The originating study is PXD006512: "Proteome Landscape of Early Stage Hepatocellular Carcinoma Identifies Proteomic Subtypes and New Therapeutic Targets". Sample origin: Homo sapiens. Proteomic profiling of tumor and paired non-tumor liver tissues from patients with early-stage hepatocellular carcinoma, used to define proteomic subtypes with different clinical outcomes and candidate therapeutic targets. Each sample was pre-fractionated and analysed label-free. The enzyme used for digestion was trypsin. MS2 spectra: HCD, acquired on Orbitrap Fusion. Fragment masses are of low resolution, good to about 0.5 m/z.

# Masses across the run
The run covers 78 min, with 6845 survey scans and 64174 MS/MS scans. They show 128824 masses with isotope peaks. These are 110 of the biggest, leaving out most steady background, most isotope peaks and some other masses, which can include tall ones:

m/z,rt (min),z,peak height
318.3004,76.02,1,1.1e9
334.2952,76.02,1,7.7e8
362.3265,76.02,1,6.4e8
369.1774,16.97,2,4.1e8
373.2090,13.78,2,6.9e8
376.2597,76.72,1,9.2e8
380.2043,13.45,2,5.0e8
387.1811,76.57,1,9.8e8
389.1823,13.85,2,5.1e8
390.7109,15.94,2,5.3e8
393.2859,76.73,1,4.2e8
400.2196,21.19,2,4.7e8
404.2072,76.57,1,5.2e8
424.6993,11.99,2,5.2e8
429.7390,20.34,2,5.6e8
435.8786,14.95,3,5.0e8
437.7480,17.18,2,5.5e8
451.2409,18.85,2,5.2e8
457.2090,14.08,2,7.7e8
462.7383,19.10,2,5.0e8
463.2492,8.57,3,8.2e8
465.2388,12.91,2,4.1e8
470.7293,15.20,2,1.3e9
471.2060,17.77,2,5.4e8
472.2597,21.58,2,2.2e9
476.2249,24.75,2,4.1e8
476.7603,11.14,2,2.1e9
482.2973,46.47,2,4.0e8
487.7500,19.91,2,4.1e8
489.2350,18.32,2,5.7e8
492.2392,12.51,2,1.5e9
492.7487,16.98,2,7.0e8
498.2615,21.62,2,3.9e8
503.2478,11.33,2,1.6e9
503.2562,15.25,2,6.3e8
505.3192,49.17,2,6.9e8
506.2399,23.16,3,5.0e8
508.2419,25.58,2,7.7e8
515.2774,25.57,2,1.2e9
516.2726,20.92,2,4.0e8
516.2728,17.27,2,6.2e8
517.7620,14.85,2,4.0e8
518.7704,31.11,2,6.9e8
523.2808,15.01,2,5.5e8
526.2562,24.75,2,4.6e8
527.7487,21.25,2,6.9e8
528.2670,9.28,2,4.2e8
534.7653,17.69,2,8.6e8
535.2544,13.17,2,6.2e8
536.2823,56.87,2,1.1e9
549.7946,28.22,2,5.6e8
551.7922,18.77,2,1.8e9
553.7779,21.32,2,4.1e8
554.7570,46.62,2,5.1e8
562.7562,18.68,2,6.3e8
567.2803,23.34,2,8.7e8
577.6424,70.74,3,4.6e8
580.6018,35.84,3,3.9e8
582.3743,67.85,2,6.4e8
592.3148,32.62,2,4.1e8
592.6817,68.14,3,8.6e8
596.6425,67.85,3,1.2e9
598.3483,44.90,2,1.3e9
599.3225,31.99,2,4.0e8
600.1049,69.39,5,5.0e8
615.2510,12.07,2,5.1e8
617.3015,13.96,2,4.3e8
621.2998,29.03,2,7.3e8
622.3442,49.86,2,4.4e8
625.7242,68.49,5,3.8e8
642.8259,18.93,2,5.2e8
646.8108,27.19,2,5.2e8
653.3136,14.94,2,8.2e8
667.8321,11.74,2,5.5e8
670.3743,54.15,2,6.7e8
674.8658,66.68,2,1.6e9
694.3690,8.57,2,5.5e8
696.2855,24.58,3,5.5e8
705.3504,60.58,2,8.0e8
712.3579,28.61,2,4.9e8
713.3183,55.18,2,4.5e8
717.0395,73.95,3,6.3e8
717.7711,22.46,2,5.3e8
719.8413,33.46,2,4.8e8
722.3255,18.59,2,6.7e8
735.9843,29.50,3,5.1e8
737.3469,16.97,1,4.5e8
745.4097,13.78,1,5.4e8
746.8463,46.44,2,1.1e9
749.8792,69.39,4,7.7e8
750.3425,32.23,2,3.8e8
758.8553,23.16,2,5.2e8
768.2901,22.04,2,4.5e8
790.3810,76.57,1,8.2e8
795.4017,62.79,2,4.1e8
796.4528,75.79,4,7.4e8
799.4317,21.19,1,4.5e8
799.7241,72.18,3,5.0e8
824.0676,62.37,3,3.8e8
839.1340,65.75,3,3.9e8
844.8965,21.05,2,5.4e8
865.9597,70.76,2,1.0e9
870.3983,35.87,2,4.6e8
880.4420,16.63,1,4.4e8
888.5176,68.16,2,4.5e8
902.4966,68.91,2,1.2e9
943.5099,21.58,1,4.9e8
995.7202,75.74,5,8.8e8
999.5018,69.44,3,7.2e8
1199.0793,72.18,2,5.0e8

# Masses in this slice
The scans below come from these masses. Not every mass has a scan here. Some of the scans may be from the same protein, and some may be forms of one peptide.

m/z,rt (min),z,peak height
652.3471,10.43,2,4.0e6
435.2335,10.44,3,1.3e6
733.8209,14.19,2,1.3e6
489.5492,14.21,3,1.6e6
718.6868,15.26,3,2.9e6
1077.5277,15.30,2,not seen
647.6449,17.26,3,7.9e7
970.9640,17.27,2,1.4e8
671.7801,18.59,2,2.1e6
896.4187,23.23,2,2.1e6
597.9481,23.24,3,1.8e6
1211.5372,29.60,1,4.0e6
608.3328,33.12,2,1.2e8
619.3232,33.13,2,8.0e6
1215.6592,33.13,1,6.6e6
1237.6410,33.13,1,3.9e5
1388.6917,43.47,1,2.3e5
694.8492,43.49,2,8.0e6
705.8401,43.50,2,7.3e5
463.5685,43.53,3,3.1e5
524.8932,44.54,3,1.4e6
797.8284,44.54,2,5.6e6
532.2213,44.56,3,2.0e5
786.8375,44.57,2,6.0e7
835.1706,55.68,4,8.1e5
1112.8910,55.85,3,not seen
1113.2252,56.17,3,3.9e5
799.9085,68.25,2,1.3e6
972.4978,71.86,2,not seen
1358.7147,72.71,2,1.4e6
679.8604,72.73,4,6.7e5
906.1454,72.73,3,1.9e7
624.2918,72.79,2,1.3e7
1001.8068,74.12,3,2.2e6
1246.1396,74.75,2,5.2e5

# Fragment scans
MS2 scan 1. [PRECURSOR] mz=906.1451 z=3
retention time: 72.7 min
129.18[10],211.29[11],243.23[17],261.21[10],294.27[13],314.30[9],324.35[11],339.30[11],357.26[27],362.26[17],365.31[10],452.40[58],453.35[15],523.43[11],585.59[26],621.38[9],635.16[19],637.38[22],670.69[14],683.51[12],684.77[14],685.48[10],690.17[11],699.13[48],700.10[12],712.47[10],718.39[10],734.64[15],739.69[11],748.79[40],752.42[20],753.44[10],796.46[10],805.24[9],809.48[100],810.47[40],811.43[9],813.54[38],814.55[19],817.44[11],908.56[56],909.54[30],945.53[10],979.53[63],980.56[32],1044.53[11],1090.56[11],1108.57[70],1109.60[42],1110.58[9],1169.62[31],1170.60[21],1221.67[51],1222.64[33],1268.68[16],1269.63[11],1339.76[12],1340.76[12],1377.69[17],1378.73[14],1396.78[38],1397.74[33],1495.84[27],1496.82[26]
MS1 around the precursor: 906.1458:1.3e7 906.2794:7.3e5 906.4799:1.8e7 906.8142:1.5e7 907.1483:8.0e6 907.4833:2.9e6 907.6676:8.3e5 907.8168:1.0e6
Fragment matches: 294.27 y2; 365.31 y3; 523.43 y5; 637.38 y6; 752.42 y7; 809.48 y8; 908.56 y9; 979.53 y10; 1108.57 y11; 1221.67 y12; 1377.69 y14; 339.30 b3; 712.47 b6; 813.54 b7; 1169.62 b11; 585.59 b11^2+; 1268.68 b12; 635.16 b12^2+; 1339.76 b13; 670.69 b13^2+; 1396.78 b14; 699.13 b14^2+; 1495.84 b15; 748.79 b15^2+; 805.24 b16^2+; 129.18 y1-H2O; 1090.56 y11-H2O; 739.69 b15-H2O^2+; 945.53 b19-H2O^2+; 452.40 b4 or y4; 753.44 y7 M+1; 810.47 y8 M+1; 814.55 b7 M+1; 909.54 y9 M+1; 980.56 y10 M+1; 1109.60 y11 M+1; 1170.60 b11 M+1; 1222.64 y12 M+1; 1269.63 b12 M+1; 1340.76 b13 M+1; 1378.73 y14 M+1; 1397.74 b14 M+1; 1496.82 b15 M+1
Top candidate: KPLLPYTPGSDVAGVIEAVGDNASAFK (99%)

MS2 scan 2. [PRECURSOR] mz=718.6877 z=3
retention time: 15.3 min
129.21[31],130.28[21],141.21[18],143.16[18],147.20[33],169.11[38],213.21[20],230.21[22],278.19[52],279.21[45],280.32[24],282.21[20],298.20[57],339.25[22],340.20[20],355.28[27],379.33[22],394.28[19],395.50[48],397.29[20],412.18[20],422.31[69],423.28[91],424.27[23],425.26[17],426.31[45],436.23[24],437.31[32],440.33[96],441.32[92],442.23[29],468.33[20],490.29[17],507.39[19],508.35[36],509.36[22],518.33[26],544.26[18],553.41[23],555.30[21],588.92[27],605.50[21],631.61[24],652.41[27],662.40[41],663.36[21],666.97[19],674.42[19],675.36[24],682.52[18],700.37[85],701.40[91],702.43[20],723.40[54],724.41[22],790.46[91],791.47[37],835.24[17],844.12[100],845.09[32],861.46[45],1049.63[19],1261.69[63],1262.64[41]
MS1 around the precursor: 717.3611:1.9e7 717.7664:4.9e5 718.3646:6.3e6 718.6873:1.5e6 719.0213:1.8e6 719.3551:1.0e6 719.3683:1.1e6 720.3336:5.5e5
Fragment matches: 518.33 y4; 605.50 y5; 662.40 y6; 790.46 y8; 861.46 y9; 1049.63 y11; 1261.69 y13; 631.61 y13^2+; 666.97 y14^2+; 844.12 y17^2+; 339.25 b4; 468.33 b5; 553.41 b11^2+; 675.36 b7-H2O; 544.26 b11-H2O^2+; 143.16 a2; 663.36 y6 M+1; 791.47 y8 M+1; 1262.64 y13 M+1
Top candidate: VAPAEPQEAPDSTAAGGSASK(cam)R (35%)

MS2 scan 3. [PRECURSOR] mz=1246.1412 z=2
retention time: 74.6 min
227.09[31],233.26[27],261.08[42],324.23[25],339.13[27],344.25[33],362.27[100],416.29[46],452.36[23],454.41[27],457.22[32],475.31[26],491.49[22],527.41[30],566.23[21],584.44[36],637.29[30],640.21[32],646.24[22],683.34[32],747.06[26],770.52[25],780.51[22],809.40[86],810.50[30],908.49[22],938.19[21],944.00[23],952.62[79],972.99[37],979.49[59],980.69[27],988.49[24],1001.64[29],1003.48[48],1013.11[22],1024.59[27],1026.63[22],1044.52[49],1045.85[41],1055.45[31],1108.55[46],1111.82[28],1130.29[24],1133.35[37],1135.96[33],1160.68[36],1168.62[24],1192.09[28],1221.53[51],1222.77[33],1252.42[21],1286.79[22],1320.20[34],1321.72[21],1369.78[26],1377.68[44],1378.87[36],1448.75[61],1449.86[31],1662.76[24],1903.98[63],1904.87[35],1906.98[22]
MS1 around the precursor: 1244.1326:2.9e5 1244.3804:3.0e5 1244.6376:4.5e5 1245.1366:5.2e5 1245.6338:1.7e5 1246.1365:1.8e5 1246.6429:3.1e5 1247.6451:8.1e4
Against scan 1, the neutral mass is about 225.15 Da lighter. Shared peaks include that scan's y6, y8, y9, y10, y11, y12 and y14.
Fragment matches: 452.36 y4; 637.29 y6; 809.40 y8; 908.49 y9; 979.49 y10; 1108.55 y11; 1221.53 y12; 1377.68 y14; 1448.75 y15; 1662.76 y17; 1903.98 y20; 952.62 y20^2+; 1003.48 y21^2+; 1133.35 y23^2+; 227.09 b2; 324.23 b3; 810.50 y8 M+1; 1378.87 y14 M+1; 1449.86 y15 M+1; 1904.87 y20 M+1
Top candidate: LLPYTPGSDVAGVIEAVGDNASAFK (99%)

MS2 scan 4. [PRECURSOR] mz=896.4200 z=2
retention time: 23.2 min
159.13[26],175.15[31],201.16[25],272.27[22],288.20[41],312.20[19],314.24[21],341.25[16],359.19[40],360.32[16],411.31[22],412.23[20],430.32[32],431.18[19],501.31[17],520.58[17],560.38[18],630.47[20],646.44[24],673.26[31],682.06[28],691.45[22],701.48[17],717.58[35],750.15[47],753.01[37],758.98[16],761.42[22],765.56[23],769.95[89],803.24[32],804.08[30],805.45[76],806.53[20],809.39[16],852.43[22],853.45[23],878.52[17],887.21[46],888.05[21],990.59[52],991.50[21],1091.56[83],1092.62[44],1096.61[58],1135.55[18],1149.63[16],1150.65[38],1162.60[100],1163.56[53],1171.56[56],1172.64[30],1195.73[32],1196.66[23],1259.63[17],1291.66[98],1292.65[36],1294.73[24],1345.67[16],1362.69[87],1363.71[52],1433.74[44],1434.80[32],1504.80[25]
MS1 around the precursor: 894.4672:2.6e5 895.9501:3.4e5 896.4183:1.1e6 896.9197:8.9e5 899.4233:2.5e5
Fragment matches: 175.15 y1; 560.38 y6; 691.45 y7; 805.45 y8; 990.59 y9; 1091.56 y10; 1162.60 y11; 1291.66 y12; 646.44 y12^2+; 1362.69 y13; 682.06 y13^2+; 1433.74 y14; 717.58 y14^2+; 1504.80 y15; 753.01 y15^2+; 159.13 b2; 288.20 b3; 359.19 b4; 430.32 b5; 501.31 b6; 630.47 b7; 701.48 b8; 809.39 b17^2+; 1345.67 y13-NH3; 341.25 b4-H2O; 887.21 prec-H2O^2+; 806.53 y8 M+1; 991.50 y9 M+1; 1092.62 y10 M+1; 1163.56 y11 M+1; 1292.65 y12 M+1; 1363.71 y13 M+1; 1434.80 y14 M+1
Top candidate: SAEAAAEATK(cam)NMEAGAGR (90%)

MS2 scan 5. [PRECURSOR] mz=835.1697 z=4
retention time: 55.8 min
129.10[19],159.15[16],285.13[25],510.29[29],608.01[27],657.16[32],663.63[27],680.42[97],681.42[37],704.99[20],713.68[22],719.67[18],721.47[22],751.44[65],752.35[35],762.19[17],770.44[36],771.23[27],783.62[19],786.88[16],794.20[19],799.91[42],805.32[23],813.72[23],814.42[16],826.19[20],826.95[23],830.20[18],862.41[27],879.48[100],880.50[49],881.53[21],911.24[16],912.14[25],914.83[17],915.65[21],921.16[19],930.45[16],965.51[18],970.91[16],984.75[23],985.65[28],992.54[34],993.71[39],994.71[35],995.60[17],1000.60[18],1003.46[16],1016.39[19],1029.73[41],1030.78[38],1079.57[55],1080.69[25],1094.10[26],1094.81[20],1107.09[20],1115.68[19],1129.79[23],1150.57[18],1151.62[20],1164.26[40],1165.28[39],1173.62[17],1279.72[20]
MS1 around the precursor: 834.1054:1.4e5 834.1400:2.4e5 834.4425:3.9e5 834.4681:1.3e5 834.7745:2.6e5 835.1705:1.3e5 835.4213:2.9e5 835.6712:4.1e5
Fragment matches: 510.29 y4; 680.42 y6; 751.44 y7; 879.48 y8; 992.54 y9; 1079.57 y10; 1150.57 y11; 1279.72 y12; 1000.60 b9; 770.44 b14^2+; 914.83 b16^2+; 965.51 b17^2+; 993.71 b18^2+; 1029.73 b19^2+; 1094.10 b20^2+; 1129.79 b21^2+; 862.41 y8-NH3; 1164.26 b22-H2O^2+; 681.42 y6 M+1; 752.35 y7 M+1; 880.50 y8 M+1; 1080.69 y10 M+1
Top candidate: KVEGQLGC(cam)KPEVTIEC(cam)TGAEASIQAGIYATR as its M+1 isotope (90%)

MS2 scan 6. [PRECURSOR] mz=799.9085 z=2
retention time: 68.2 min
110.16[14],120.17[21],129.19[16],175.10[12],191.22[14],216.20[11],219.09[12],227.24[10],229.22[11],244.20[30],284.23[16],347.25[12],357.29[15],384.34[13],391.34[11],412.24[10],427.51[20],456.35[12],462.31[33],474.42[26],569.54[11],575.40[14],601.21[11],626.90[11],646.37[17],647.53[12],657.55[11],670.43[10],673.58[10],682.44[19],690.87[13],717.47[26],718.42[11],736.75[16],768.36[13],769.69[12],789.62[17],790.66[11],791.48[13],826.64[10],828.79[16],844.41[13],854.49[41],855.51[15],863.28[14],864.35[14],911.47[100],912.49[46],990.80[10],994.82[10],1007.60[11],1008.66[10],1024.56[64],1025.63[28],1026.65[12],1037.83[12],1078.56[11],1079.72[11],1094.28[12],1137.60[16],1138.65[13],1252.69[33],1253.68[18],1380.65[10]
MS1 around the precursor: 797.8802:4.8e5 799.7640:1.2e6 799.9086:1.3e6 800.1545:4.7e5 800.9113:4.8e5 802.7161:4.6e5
Fragment matches: 175.10 y1; 474.42 y3; 646.37 y5; 717.47 y6; 854.49 y7; 911.47 y8; 1024.56 y9; 1137.60 y10; 569.54 y10^2+; 1252.69 y11; 626.90 y11^2+; 1380.65 y12; 690.87 y12^2+; 219.09 b2; 347.25 b3; 462.31 b4; 575.40 b5; 670.43 b6-H2O; 191.22 a2; 456.35 y3-H2O or y8^2+; 110.16 Imm-H; 120.17 Imm-F; 718.42 y6 M+1; 855.51 y7 M+1; 912.49 y8 M+1; 1025.63 y9 M+1; 1138.65 y10 M+1; 1253.68 y11 M+1
Top candidate: AFQDLLGHAGDLWR (99%)

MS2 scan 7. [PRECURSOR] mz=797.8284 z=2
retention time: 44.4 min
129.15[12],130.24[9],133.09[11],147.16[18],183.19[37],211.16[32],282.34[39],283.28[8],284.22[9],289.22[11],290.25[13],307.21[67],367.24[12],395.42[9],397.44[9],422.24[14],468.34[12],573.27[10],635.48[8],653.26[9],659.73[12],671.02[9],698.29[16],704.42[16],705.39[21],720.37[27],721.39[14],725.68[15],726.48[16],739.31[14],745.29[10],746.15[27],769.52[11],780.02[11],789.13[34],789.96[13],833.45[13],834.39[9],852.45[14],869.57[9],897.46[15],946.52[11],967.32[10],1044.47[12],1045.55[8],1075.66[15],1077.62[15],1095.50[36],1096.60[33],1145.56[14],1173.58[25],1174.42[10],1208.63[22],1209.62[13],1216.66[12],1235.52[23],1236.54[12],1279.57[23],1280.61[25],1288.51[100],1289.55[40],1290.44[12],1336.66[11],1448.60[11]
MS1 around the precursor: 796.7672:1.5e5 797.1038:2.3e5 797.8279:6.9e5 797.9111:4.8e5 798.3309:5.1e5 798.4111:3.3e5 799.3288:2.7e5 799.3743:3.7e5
Fragment matches: 147.16 y1; 307.21 y2; 422.24 y3; 698.29 y5; 1075.66 y8; 1235.52 y9; 1336.66 y10; 769.52 y12^2+; 897.46 b8; 1044.47 b9; 1173.58 b10; 1288.51 b11; 1448.60 b12; 129.15 y1-H2O; 289.22 y2-H2O; 290.25 y2-NH3; 653.26 b6-H2O; 1145.56 a10; 789.13 prec-H2O^2+; 1045.55 b9 M+1; 1174.42 b10 M+1; 1236.54 y9 M+1; 1289.55 b11 M+1
Top candidate: GSNTC(cam)ELIFEDC(cam)K, carrying a sodium ion in place of a proton (+21.982 Da) at an undetermined site (90%)

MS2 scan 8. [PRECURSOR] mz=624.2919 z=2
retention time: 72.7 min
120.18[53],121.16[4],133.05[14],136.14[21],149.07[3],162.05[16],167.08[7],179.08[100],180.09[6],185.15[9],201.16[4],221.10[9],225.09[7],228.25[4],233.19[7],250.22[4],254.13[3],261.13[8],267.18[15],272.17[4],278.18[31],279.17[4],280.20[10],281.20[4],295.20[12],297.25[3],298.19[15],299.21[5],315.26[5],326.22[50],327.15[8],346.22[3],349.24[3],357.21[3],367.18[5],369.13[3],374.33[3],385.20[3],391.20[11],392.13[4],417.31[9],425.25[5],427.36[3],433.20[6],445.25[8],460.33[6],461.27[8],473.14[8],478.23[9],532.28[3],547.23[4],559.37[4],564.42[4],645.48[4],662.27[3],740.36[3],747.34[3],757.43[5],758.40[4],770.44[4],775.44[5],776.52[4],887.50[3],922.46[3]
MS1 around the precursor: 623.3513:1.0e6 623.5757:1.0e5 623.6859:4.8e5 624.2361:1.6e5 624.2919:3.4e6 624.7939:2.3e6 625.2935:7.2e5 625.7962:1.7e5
Fragment matches: 179.08 y1; 326.22 y2; 473.14 y3; 770.44 y6; 278.18 b2; 391.20 b3; 478.23 b4; 662.27 b6; 775.44 b7; 922.46 b8; 162.05 y1-NH3; 261.13 b2-NH3; 374.33 b3-NH3; 460.33 b4-H2O; 461.27 b4-NH3; 757.43 b7-H2O; 250.22 a2; 120.18 Imm-F; 392.13 b3 M+1
Top candidate: YNLSPSIFFC(cam) (99%)

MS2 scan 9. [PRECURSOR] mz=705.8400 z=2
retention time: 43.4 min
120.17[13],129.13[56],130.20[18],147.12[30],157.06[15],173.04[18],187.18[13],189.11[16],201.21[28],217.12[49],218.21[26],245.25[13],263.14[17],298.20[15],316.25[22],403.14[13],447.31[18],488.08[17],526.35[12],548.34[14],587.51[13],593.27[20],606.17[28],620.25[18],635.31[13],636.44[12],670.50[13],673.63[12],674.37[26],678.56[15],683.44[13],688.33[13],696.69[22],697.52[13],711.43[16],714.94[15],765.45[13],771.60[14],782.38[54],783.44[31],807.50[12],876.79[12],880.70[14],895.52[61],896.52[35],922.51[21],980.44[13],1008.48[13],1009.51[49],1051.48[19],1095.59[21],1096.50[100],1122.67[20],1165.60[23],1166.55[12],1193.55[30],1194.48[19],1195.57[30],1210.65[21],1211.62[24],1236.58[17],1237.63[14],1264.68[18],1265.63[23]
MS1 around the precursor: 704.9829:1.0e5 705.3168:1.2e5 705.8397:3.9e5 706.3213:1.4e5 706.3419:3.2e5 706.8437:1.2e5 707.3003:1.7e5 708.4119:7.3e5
Fragment matches: 147.12 y1; 218.21 y2; 711.43 y7; 782.38 y8; 895.52 y9; 1008.48 y10; 1095.59 y11; 548.34 y11^2+; 1210.65 y12; 670.50 y13^2+; 316.25 b3; 403.14 b4; 922.51 b9; 1051.48 b10; 1122.67 b11; 1193.55 b12; 1264.68 b13; 129.13 y1-H2O; 298.20 b3-H2O; 1165.60 a12; 1236.58 a13; 201.21 b2 or y2-NH3; 783.44 y8 M+1; 896.52 y9 M+1; 1194.48 b12 M+1
Top candidate: AEDSLLAAEEAAAK, carrying a sodium ion in place of a proton (+21.982 Da) at an undetermined site (90%)

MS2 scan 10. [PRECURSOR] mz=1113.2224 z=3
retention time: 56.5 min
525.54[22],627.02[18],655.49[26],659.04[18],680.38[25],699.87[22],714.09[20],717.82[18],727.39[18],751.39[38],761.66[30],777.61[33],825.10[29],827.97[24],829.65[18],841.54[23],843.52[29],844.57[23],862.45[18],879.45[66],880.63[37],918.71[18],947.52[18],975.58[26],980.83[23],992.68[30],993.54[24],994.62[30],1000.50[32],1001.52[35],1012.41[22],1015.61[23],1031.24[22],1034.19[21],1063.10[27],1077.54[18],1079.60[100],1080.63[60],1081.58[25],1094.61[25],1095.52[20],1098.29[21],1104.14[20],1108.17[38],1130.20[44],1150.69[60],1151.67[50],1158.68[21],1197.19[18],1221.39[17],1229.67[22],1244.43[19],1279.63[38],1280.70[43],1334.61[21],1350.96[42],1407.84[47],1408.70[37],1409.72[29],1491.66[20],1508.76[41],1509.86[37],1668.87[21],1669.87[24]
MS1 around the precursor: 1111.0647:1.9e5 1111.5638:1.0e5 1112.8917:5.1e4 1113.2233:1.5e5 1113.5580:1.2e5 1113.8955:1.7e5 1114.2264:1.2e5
Fragment matches: 680.38 y6; 751.39 y7; 879.45 y8; 992.68 y9; 1079.60 y10; 1150.69 y11; 1279.63 y12; 1407.84 y14; 1508.76 y15; 655.49 b6; 1000.50 b9; 714.09 b13^2+; 1229.67 b23^2+; 862.45 y8-NH3; 975.58 y9-NH3; 1668.87 b15 or y16; 880.63 y8 M+1; 993.54 y9 M+1; 1080.63 y10 M+1; 1151.67 y11 M+1; 1408.70 y14 M+1; 1509.86 y15 M+1
Top candidate: KVEGQLGC(cam)KPEVTIEC(cam)TGAEASIQAGIYATR as its M+1 isotope (45%) / KVEGQ(deam)LGC(cam)KPEVTIEC(cam)TGAEASIQAGIYATR (20%)

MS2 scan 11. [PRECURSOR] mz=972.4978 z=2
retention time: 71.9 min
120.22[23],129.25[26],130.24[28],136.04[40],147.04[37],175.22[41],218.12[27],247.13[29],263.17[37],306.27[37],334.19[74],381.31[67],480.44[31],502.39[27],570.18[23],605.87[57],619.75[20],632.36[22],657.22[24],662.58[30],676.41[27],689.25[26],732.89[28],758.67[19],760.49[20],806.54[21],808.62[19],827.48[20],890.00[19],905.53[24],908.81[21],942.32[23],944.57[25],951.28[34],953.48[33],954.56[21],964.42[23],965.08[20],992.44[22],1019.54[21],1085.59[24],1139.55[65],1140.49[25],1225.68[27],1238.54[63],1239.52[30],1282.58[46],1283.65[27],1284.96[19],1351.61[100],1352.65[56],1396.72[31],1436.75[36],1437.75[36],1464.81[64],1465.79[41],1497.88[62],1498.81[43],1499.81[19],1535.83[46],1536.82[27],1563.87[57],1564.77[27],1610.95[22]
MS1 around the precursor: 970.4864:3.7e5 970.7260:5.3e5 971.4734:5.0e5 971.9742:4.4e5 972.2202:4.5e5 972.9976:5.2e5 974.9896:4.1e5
Fragment matches: 147.04 y1; 218.12 y2; 381.31 y3; 480.44 y4; 1225.68 y11; 1282.58 y12; 1396.72 y13; 1497.88 y14; 1610.95 y15; 334.19 b2; 662.58 b5; 1139.55 b10; 1238.54 b11; 1351.61 b12; 1464.81 b13; 1563.87 b14; 129.25 y1-H2O; 130.24 y1-NH3; 890.00 y16-H2O^2+; 306.27 a2; 964.42 prec-NH3^2+; 136.04 Imm-Y; 1140.49 b10 M+1; 1239.52 b11 M+1; 1283.65 y12 M+1; 1352.65 b12 M+1; 1465.79 b13 M+1; 1498.81 y14 M+1; 1564.77 b14 M+1
Top candidate: FWITNGPDADVLIVYAK, carrying a sodium ion in place of a proton (+21.982 Da) at an undetermined site (90%)

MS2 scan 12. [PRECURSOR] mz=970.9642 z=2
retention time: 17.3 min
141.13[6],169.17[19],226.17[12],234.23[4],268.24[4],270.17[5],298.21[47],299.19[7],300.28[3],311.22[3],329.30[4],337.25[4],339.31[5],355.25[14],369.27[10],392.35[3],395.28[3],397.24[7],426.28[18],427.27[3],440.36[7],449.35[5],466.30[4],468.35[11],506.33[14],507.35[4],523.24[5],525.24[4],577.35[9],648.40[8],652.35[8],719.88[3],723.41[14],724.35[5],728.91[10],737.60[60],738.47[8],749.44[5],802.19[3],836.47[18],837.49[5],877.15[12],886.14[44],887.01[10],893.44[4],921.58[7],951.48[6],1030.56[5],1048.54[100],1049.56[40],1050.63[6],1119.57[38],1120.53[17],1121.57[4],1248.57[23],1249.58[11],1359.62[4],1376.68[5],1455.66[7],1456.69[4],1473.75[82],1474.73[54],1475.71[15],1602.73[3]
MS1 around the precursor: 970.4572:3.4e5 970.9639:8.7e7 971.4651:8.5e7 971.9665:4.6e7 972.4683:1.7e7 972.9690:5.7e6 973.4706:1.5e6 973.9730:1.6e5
Fragment matches: 234.23 y2; 392.35 y4; 449.35 y5; 506.33 y6; 577.35 y7; 648.40 y8; 749.44 y9; 836.47 y10; 951.48 y11; 1048.54 y12; 1119.57 y13; 1248.57 y14; 1376.68 y15; 1473.75 y16; 737.60 y16^2+; 1602.73 y17; 886.14 y19^2+; 921.58 y20^2+; 268.24 b3; 339.31 b4; 468.35 b5; 893.44 b9; 1030.56 y12-H2O; 1359.62 y15-NH3; 1455.66 y16-H2O; 877.15 y19-H2O^2+; 311.22 a4; 440.36 a5; 507.35 y6 M+1; 1049.56 y12 M+1; 1120.53 y13 M+1; 1249.58 y14 M+1; 1474.73 y16 M+1
Top candidate: VAPAEPQEAPDSTAAGGSASK (99%)

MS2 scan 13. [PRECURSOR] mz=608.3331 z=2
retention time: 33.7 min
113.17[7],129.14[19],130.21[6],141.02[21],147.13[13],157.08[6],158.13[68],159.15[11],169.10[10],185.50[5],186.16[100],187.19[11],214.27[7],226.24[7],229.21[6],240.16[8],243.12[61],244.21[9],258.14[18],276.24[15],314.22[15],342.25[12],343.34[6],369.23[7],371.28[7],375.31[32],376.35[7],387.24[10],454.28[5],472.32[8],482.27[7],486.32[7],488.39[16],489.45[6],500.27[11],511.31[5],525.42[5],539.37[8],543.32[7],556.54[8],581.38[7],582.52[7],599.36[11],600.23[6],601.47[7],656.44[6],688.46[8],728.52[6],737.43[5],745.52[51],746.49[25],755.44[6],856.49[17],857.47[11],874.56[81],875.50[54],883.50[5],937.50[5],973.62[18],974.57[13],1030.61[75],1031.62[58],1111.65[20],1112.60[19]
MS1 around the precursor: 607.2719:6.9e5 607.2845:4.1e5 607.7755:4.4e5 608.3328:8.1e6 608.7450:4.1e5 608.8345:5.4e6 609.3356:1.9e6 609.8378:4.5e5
Fragment matches: 147.13 y1; 276.24 y2; 375.31 y3; 488.39 y4; 601.47 y5; 688.46 y6; 745.52 y7; 874.56 y8; 973.62 y9; 1030.61 y10; 186.16 b2; 243.12 b3; 342.25 b4; 129.14 y1-H2O; 258.14 y2-H2O; 856.49 y8-H2O; 169.10 b2-NH3; 226.24 b3-NH3; 454.28 b5-NH3; 511.31 b6-NH3; 158.13 a2; 314.22 a4; 500.27 a6; 599.36 prec-H2O^2+; 376.35 y3 M+1; 489.45 y4 M+1; 746.49 y7 M+1; 857.47 y8-H2O M+1; 875.50 y8 M+1; 974.57 y9 M+1; 1031.62 y10 M+1
Top candidate: NAGVEGSLIVEK (99%)

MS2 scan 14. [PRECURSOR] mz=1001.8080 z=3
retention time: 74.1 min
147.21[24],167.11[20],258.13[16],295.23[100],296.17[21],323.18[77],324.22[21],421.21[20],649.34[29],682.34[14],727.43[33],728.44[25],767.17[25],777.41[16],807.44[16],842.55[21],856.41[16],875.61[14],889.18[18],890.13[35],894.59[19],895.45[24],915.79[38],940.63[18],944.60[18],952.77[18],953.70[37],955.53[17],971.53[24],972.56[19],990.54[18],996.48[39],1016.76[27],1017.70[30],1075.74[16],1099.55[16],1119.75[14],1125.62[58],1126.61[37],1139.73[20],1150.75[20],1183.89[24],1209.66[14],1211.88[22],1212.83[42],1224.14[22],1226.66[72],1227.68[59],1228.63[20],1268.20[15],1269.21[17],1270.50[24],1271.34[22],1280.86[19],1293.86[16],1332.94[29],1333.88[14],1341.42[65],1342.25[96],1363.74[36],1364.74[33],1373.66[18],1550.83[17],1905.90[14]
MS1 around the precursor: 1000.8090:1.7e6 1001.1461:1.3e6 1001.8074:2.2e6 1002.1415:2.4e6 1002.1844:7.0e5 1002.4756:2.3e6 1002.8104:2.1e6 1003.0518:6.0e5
Fragment matches: 147.21 y1; 842.55 y7; 955.53 y8; 1125.62 y10; 1226.66 y11; 1363.74 y12; 682.34 y12^2+; 1212.83 y20^2+; 1341.42 y22^2+; 894.59 y22^3+; 323.18 b4; 856.41 b8; 971.53 b9; 1099.55 b10; 915.79 b24^3+; 1209.66 y11-NH3; 895.45 y15-H2O^2+; 767.17 b20^3+ or y13-NH3^2+; 1126.61 y10 M+1; 1227.68 y11 M+1; 1364.74 y12 M+1
Top candidate: GAGHPC(cam)YLDKPEEWHTGLLDFLQGLQ plus a sodium ion in place of a proton (+21.982 Da), site not determined (40%)

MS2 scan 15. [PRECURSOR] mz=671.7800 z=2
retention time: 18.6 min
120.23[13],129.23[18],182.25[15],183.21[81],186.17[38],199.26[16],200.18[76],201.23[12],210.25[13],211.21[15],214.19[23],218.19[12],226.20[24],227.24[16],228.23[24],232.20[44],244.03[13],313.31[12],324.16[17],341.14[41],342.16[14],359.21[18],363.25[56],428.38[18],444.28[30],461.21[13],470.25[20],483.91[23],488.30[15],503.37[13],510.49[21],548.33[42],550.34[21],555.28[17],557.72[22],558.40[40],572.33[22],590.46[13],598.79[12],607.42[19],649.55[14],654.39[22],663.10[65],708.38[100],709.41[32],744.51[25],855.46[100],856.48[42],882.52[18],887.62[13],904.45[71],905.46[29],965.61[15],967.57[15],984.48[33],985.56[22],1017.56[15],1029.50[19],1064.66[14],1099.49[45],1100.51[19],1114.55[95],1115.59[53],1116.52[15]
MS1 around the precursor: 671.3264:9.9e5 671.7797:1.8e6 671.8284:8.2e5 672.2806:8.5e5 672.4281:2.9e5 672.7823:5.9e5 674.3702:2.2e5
Fragment matches: 232.20 y2; 363.25 y3; 548.33 y4; 708.38 y5; 855.46 y6; 428.38 y6^2+; 984.48 y7; 1099.49 y8; 550.34 y8^2+; 607.42 y9^2+; 244.03 b2; 359.21 b3; 488.30 b4; 214.19 y2-H2O; 226.20 b2-H2O; 341.14 b3-H2O; 470.25 b4-H2O; 663.10 prec-H2O^2+; 120.23 Imm-F; 709.41 y5 M+1; 856.48 y6 M+1; 985.56 y7 M+1; 1100.51 y8 M+1
Top candidate: ENDEFC(cam)K(cam)MGR (75%)

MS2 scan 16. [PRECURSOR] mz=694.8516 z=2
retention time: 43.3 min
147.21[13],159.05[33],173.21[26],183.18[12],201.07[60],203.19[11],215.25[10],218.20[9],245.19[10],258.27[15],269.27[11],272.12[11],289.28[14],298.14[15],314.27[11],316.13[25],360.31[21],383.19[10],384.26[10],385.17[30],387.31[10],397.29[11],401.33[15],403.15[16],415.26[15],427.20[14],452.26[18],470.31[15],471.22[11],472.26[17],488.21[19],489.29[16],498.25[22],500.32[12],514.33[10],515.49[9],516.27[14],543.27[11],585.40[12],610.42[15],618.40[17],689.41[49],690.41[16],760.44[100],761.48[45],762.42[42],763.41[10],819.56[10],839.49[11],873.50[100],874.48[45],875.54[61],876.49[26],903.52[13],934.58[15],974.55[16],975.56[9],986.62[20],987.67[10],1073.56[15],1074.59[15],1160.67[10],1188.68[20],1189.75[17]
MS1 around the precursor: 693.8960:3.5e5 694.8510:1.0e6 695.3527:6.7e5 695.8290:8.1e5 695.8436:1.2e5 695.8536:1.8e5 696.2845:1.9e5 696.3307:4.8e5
Relative to scan 9, the neutral mass is about 21.98 Da lighter. The peaks in common include that scan's b3, b4, y1 and y2. Shifted by that mass: that scan's y7 to 689.41, y8 to 760.44, y9 to 873.50, y10 to 986.62, y11 to 1073.56.
Fragment matches: 147.21 y1; 218.20 y2; 289.28 y3; 360.31 y4; 489.29 y5; 618.40 y6; 689.41 y7; 760.44 y8; 873.50 y9; 986.62 y10; 1073.56 y11; 1188.68 y12; 201.07 b2; 316.13 b3; 403.15 b4; 516.27 b5; 472.26 y5-NH3; 183.18 b2-H2O; 298.14 b3-H2O; 385.17 b4-H2O; 498.25 b5-H2O; 173.21 a2; 488.21 a5; 690.41 y7 M+1; 761.48 y8 M+1; 874.48 y9 M+1; 987.67 y10 M+1; 1189.75 y12 M+1
Top candidate: AEDSLLAAEEAAAK (99%)

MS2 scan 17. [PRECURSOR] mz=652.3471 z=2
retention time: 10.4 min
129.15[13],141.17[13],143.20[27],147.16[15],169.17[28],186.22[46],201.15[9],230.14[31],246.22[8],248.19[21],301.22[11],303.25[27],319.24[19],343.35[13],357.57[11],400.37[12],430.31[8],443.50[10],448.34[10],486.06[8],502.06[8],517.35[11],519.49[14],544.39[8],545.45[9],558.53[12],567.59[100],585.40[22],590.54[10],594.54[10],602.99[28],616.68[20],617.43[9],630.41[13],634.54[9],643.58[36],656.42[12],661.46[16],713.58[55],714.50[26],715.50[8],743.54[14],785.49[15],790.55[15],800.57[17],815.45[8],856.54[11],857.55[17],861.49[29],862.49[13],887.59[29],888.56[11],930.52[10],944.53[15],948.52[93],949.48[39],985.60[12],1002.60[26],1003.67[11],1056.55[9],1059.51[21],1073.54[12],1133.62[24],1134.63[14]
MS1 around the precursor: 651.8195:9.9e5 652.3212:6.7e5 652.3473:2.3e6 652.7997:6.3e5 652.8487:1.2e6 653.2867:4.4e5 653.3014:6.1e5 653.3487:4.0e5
Fragment matches: 147.16 y1; 248.19 y2; 319.24 y3; 448.34 y4; 661.46 y7; 790.55 y8; 861.49 y9; 948.52 y10; 1133.62 y11; 567.59 y11^2+; 785.49 b8; 856.54 b9; 985.60 b10; 1056.55 b11; 129.15 y1-H2O; 301.22 y3-H2O; 430.31 y4-H2O; 930.52 y10-H2O; 143.20 a2; 643.58 prec-H2O^2+; 862.49 y9 M+1; 949.48 y10 M+1; 1134.63 y11 M+1
Top candidate: AVK(cam)SAEAAAEATK (90%)

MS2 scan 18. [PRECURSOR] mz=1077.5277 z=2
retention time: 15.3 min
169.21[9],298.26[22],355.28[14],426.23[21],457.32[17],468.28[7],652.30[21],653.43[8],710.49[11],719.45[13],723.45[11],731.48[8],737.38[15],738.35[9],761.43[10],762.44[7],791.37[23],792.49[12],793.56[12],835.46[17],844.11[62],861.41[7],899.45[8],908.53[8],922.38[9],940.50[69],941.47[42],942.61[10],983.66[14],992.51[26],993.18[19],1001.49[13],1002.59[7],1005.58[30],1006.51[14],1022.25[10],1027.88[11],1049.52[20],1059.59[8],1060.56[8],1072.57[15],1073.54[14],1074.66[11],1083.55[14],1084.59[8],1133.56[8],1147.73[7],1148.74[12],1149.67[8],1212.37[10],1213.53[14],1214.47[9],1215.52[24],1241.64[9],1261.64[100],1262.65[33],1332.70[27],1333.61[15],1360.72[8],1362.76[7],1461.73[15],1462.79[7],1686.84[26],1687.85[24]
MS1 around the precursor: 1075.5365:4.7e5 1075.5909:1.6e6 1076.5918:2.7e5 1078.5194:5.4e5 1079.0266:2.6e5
Fragment matches: 719.45 y7; 861.41 y9; 1049.52 y11; 1261.64 y13; 1332.70 y14; 1461.73 y15; 731.48 y15^2+; 1686.84 y17; 844.11 y17^2+; 908.53 y18^2+; 992.51 y20^2+; 468.28 b5; 899.45 y18-H2O^2+; 983.66 y20-H2O^2+; 1262.65 y13 M+1; 1333.61 y14 M+1; 1462.79 y15 M+1; 1687.85 y17 M+1
Top candidate: VAPAEPQEAPDSTAAGGSASK(cam)R (35%)

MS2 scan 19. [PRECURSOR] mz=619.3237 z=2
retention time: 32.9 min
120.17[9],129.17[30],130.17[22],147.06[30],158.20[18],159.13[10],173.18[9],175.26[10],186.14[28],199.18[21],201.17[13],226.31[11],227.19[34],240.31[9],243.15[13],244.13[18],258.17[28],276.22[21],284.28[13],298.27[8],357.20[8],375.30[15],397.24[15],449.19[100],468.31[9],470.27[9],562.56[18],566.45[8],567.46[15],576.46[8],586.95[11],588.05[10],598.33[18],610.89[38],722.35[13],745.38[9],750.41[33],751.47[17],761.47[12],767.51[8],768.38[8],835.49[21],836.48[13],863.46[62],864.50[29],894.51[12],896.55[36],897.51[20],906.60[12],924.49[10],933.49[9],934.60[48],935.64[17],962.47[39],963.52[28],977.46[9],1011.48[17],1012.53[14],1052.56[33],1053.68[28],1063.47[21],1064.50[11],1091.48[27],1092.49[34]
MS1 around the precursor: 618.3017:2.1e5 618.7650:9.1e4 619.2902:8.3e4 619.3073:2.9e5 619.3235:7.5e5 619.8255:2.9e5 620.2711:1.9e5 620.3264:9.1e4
Against scan 13, this peptide measures about 21.98 Da heavier. Recurring here: that scan's b2, b3, y1, y2, y3 and y7. Shifted by that mass: scan 13's y8 to 896.55, y10 to 1052.56.
Fragment matches: 147.06 y1; 276.22 y2; 375.30 y3; 745.38 y7; 896.55 y8; 449.19 y8^2+; 1052.56 y10; 562.56 y11^2+; 186.14 b2; 243.15 b3; 750.41 b8; 863.46 b9; 962.47 b10; 1091.48 b11; 129.17 y1-H2O; 258.17 y2-H2O; 357.20 y3-H2O; 158.20 a2; 722.35 a8; 835.49 a9; 751.47 b8 M+1; 864.50 b9 M+1; 897.51 y8 M+1; 963.52 b10 M+1; 1053.68 y10 M+1
Top candidate: NAGVEGSLIVEK and a sodium ion in place of a proton (+21.982 Da), position not fixed by the fragments (90%)

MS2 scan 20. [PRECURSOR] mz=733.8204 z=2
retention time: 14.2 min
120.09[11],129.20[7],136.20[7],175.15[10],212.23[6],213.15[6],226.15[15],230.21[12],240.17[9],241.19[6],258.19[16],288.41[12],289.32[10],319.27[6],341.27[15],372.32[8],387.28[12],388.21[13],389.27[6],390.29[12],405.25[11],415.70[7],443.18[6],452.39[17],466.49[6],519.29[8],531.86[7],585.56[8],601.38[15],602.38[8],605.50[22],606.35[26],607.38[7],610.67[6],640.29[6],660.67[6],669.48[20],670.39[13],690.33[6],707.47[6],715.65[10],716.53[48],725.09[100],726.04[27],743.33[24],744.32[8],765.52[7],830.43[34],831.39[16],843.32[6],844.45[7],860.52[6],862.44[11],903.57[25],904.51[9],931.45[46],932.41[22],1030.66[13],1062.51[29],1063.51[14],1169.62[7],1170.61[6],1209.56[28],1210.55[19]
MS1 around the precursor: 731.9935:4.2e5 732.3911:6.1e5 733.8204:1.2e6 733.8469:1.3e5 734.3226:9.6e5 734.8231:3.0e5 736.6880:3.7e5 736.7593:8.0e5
Fragment matches: 175.15 y1; 319.27 y3; 390.29 y4; 606.35 y6; 743.33 y7; 830.43 y8; 415.70 y8^2+; 931.45 y9; 1062.51 y10; 531.86 y10^2+; 1209.56 y11; 605.50 y11^2+; 258.19 b2; 405.25 b3; 240.17 b2-H2O; 387.28 b3-H2O; 388.21 b3-NH3; 843.32 b7-H2O; 844.45 b7-NH3; 230.21 a2; 725.09 prec-H2O^2+; 120.09 Imm-F; 607.38 y6 M+1; 744.32 y7 M+1; 831.39 y8 M+1; 932.41 y9 M+1; 1063.51 y10 M+1; 1210.55 y11 M+1
Top candidate: QEFMTSHSEAGSR (99%)

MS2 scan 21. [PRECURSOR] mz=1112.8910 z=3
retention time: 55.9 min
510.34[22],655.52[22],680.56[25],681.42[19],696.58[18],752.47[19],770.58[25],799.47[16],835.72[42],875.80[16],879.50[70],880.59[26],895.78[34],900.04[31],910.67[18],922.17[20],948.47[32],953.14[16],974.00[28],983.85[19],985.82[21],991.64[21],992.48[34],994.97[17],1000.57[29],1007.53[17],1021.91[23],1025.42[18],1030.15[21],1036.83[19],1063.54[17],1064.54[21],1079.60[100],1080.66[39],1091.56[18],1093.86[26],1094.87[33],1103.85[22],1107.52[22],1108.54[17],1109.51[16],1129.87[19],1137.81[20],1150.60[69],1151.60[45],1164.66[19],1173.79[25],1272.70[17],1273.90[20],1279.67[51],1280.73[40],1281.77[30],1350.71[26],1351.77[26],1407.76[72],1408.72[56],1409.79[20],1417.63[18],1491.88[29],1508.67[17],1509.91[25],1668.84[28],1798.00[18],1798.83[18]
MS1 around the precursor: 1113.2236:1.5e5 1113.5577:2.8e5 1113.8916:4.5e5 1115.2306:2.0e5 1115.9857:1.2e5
Fragment matches: 510.34 y4; 879.50 y8; 992.48 y9; 1079.60 y10; 1150.60 y11; 1279.67 y12; 1350.71 y13; 1407.76 y14; 1508.67 y15; 1798.00 y17; 875.80 y24^3+; 655.52 b6; 1000.57 b9; 770.58 b14^2+; 1129.87 b21^2+; 1668.84 y16 or b15; 880.59 y8 M+1; 1080.66 y10 M+1; 1151.60 y11 M+1; 1280.73 y12 M+1; 1351.77 y13 M+1; 1408.72 y14 M+1; 1798.83 y17 M+1
Top candidate: KVEGQLGC(cam)KPEVTIEC(cam)TGAEASIQAGIYATR (90%)

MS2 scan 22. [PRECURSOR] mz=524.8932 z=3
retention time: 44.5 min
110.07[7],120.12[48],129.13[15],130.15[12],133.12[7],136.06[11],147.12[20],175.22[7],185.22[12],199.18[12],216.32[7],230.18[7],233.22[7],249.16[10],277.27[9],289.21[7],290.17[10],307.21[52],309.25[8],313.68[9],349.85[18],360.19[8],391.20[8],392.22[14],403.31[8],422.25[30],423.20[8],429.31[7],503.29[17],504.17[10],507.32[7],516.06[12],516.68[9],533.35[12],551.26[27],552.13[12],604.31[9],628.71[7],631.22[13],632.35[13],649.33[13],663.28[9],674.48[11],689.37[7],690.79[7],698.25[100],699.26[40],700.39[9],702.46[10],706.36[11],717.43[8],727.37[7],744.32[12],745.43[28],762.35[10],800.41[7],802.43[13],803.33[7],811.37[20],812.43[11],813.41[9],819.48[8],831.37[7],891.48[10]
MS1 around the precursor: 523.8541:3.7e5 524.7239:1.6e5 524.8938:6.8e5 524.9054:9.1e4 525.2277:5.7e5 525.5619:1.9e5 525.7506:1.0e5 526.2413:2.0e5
Relative to scan 7, the neutral mass is about 21.98 Da lighter. Recurring here: scan 7's y1, y2, y3 and y5.
Fragment matches: 147.12 y1; 307.21 y2; 422.25 y3; 551.26 y4; 698.25 y5; 349.85 y5^2+; 811.37 y6; 360.19 b4; 762.35 b7; 129.13 y1-H2O; 289.21 y2-H2O; 290.17 y2-NH3; 631.22 b6-H2O; 744.32 b7-H2O; 429.31 b8-H2O^2+; 120.12 Imm-F; 423.20 y3 M+1; 552.13 y4 M+1; 699.26 y5 M+1; 812.43 y6 M+1
Top candidate: GSNTC(cam)ELIFEDC(cam)K (99%)

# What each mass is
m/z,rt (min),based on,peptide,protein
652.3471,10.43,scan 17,AVK(cam)SAEAAAEATK,TKFC
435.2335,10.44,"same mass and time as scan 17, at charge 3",AVK(cam)SAEAAAEATK,TKFC
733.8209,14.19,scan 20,QEFMTSHSEAGSR,ADPGK
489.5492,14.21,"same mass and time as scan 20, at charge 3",QEFMTSHSEAGSR,ADPGK
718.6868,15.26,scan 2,VAPAEPQEAPDSTAAGGSASK(cam)R (only a guess),"TKFC, if the peptide is right"
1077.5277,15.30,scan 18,VAPAEPQEAPDSTAAGGSASK(cam)R (only a guess),"TKFC, if the peptide is right"
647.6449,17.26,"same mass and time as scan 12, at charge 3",VAPAEPQEAPDSTAAGGSASK,TKFC
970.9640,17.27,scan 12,VAPAEPQEAPDSTAAGGSASK,TKFC
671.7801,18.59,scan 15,ENDEFC(cam)K(cam)MGR (uncertain),"SORD, if the peptide is right"
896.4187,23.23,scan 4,SAEAAAEATK(cam)NMEAGAGR,TKFC
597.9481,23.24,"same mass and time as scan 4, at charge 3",SAEAAAEATK(cam)NMEAGAGR,TKFC
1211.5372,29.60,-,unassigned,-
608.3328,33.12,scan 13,NAGVEGSLIVEK,HSPD1
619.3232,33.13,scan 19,"NAGVEGSLIVEK plus a sodium ion in place of a proton (+21.982 Da), site not determined",HSPD1
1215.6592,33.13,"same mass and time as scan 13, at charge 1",NAGVEGSLIVEK,HSPD1
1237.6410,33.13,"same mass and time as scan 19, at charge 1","NAGVEGSLIVEK, carrying a sodium ion in place of a proton (+21.982 Da) at an undetermined site",HSPD1
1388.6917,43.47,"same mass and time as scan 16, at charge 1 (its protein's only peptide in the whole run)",AEDSLLAAEEAAAK,TPM1 (rests on one peptide)
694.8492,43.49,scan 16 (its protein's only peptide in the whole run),AEDSLLAAEEAAAK,TPM1 (rests on one peptide)
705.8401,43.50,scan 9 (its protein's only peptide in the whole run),AEDSLLAAEEAAAK with a sodium ion in place of a proton (+21.982 Da) (unlocalised),TPM1 (rests on one peptide)
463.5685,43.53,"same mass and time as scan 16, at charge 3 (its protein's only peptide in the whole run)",AEDSLLAAEEAAAK,TPM1 (rests on one peptide)
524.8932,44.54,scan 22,GSNTC(cam)ELIFEDC(cam)K,IVD
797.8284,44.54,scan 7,GSNTC(cam)ELIFEDC(cam)K with a sodium ion in place of a proton (+21.982 Da); the site is not settled,IVD
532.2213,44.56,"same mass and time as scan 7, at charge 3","GSNTC(cam)ELIFEDC(cam)K and a sodium ion in place of a proton (+21.982 Da), position not fixed by the fragments",IVD
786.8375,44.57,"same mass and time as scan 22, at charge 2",GSNTC(cam)ELIFEDC(cam)K,IVD
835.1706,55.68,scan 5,KVEGQLGC(cam)KPEVTIEC(cam)TGAEASIQAGIYATR as its M+1 isotope,SORD
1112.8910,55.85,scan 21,KVEGQLGC(cam)KPEVTIEC(cam)TGAEASIQAGIYATR,SORD
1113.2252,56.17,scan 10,KVEGQLGC(cam)KPEVTIEC(cam)TGAEASIQAGIYATR as its M+1 isotope (only a guess),"SORD, if the peptide is right"
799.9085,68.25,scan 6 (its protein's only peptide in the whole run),AFQDLLGHAGDLWR,SLC22A9 (rests on one peptide)
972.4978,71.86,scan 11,FWITNGPDADVLIVYAK + a sodium ion in place of a proton (+21.982 Da) (site open),IVD
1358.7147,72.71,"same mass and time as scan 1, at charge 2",KPLLPYTPGSDVAGVIEAVGDNASAFK,CRYZ
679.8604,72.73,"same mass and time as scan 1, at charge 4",KPLLPYTPGSDVAGVIEAVGDNASAFK,CRYZ
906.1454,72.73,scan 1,KPLLPYTPGSDVAGVIEAVGDNASAFK,CRYZ
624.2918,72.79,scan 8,YNLSPSIFFC(cam),SORD
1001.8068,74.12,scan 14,"GAGHPC(cam)YLDKPEEWHTGLLDFLQGLQ and a sodium ion in place of a proton (+21.982 Da), position not fixed by the fragments (only a guess)","ABHD14B, if the peptide is right"
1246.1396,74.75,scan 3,LLPYTPGSDVAGVIEAVGDNASAFK,CRYZ

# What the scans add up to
- Scans 1 and 3: 2 peptides of Quinone oxidoreductase (CRYZ, Q08257). These scans cover residues 62-88 of its 329 residues.
- Scans 4, 12 and 17: 3 peptides of Triokinase/FMN cyclase (TKFC, Q3LXA3). These scans cover residues 352-372 and 523-543 of its 575 residues. Scans 2 and 18 may belong here too.
- Scans 5, 8 and 21: 2 peptides of Sorbitol dehydrogenase (SORD, Q00796). These scans cover residues 111-120 and 235-265 of its 357 residues. Scans 10 and 15 may belong here too.
- Scans 7, 11 and 22: 2 peptides of Isovaleryl-CoA dehydrogenase, mitochondrial (IVD, P26440). These scans cover residues 197-213 and 250-262 of its 426 residues.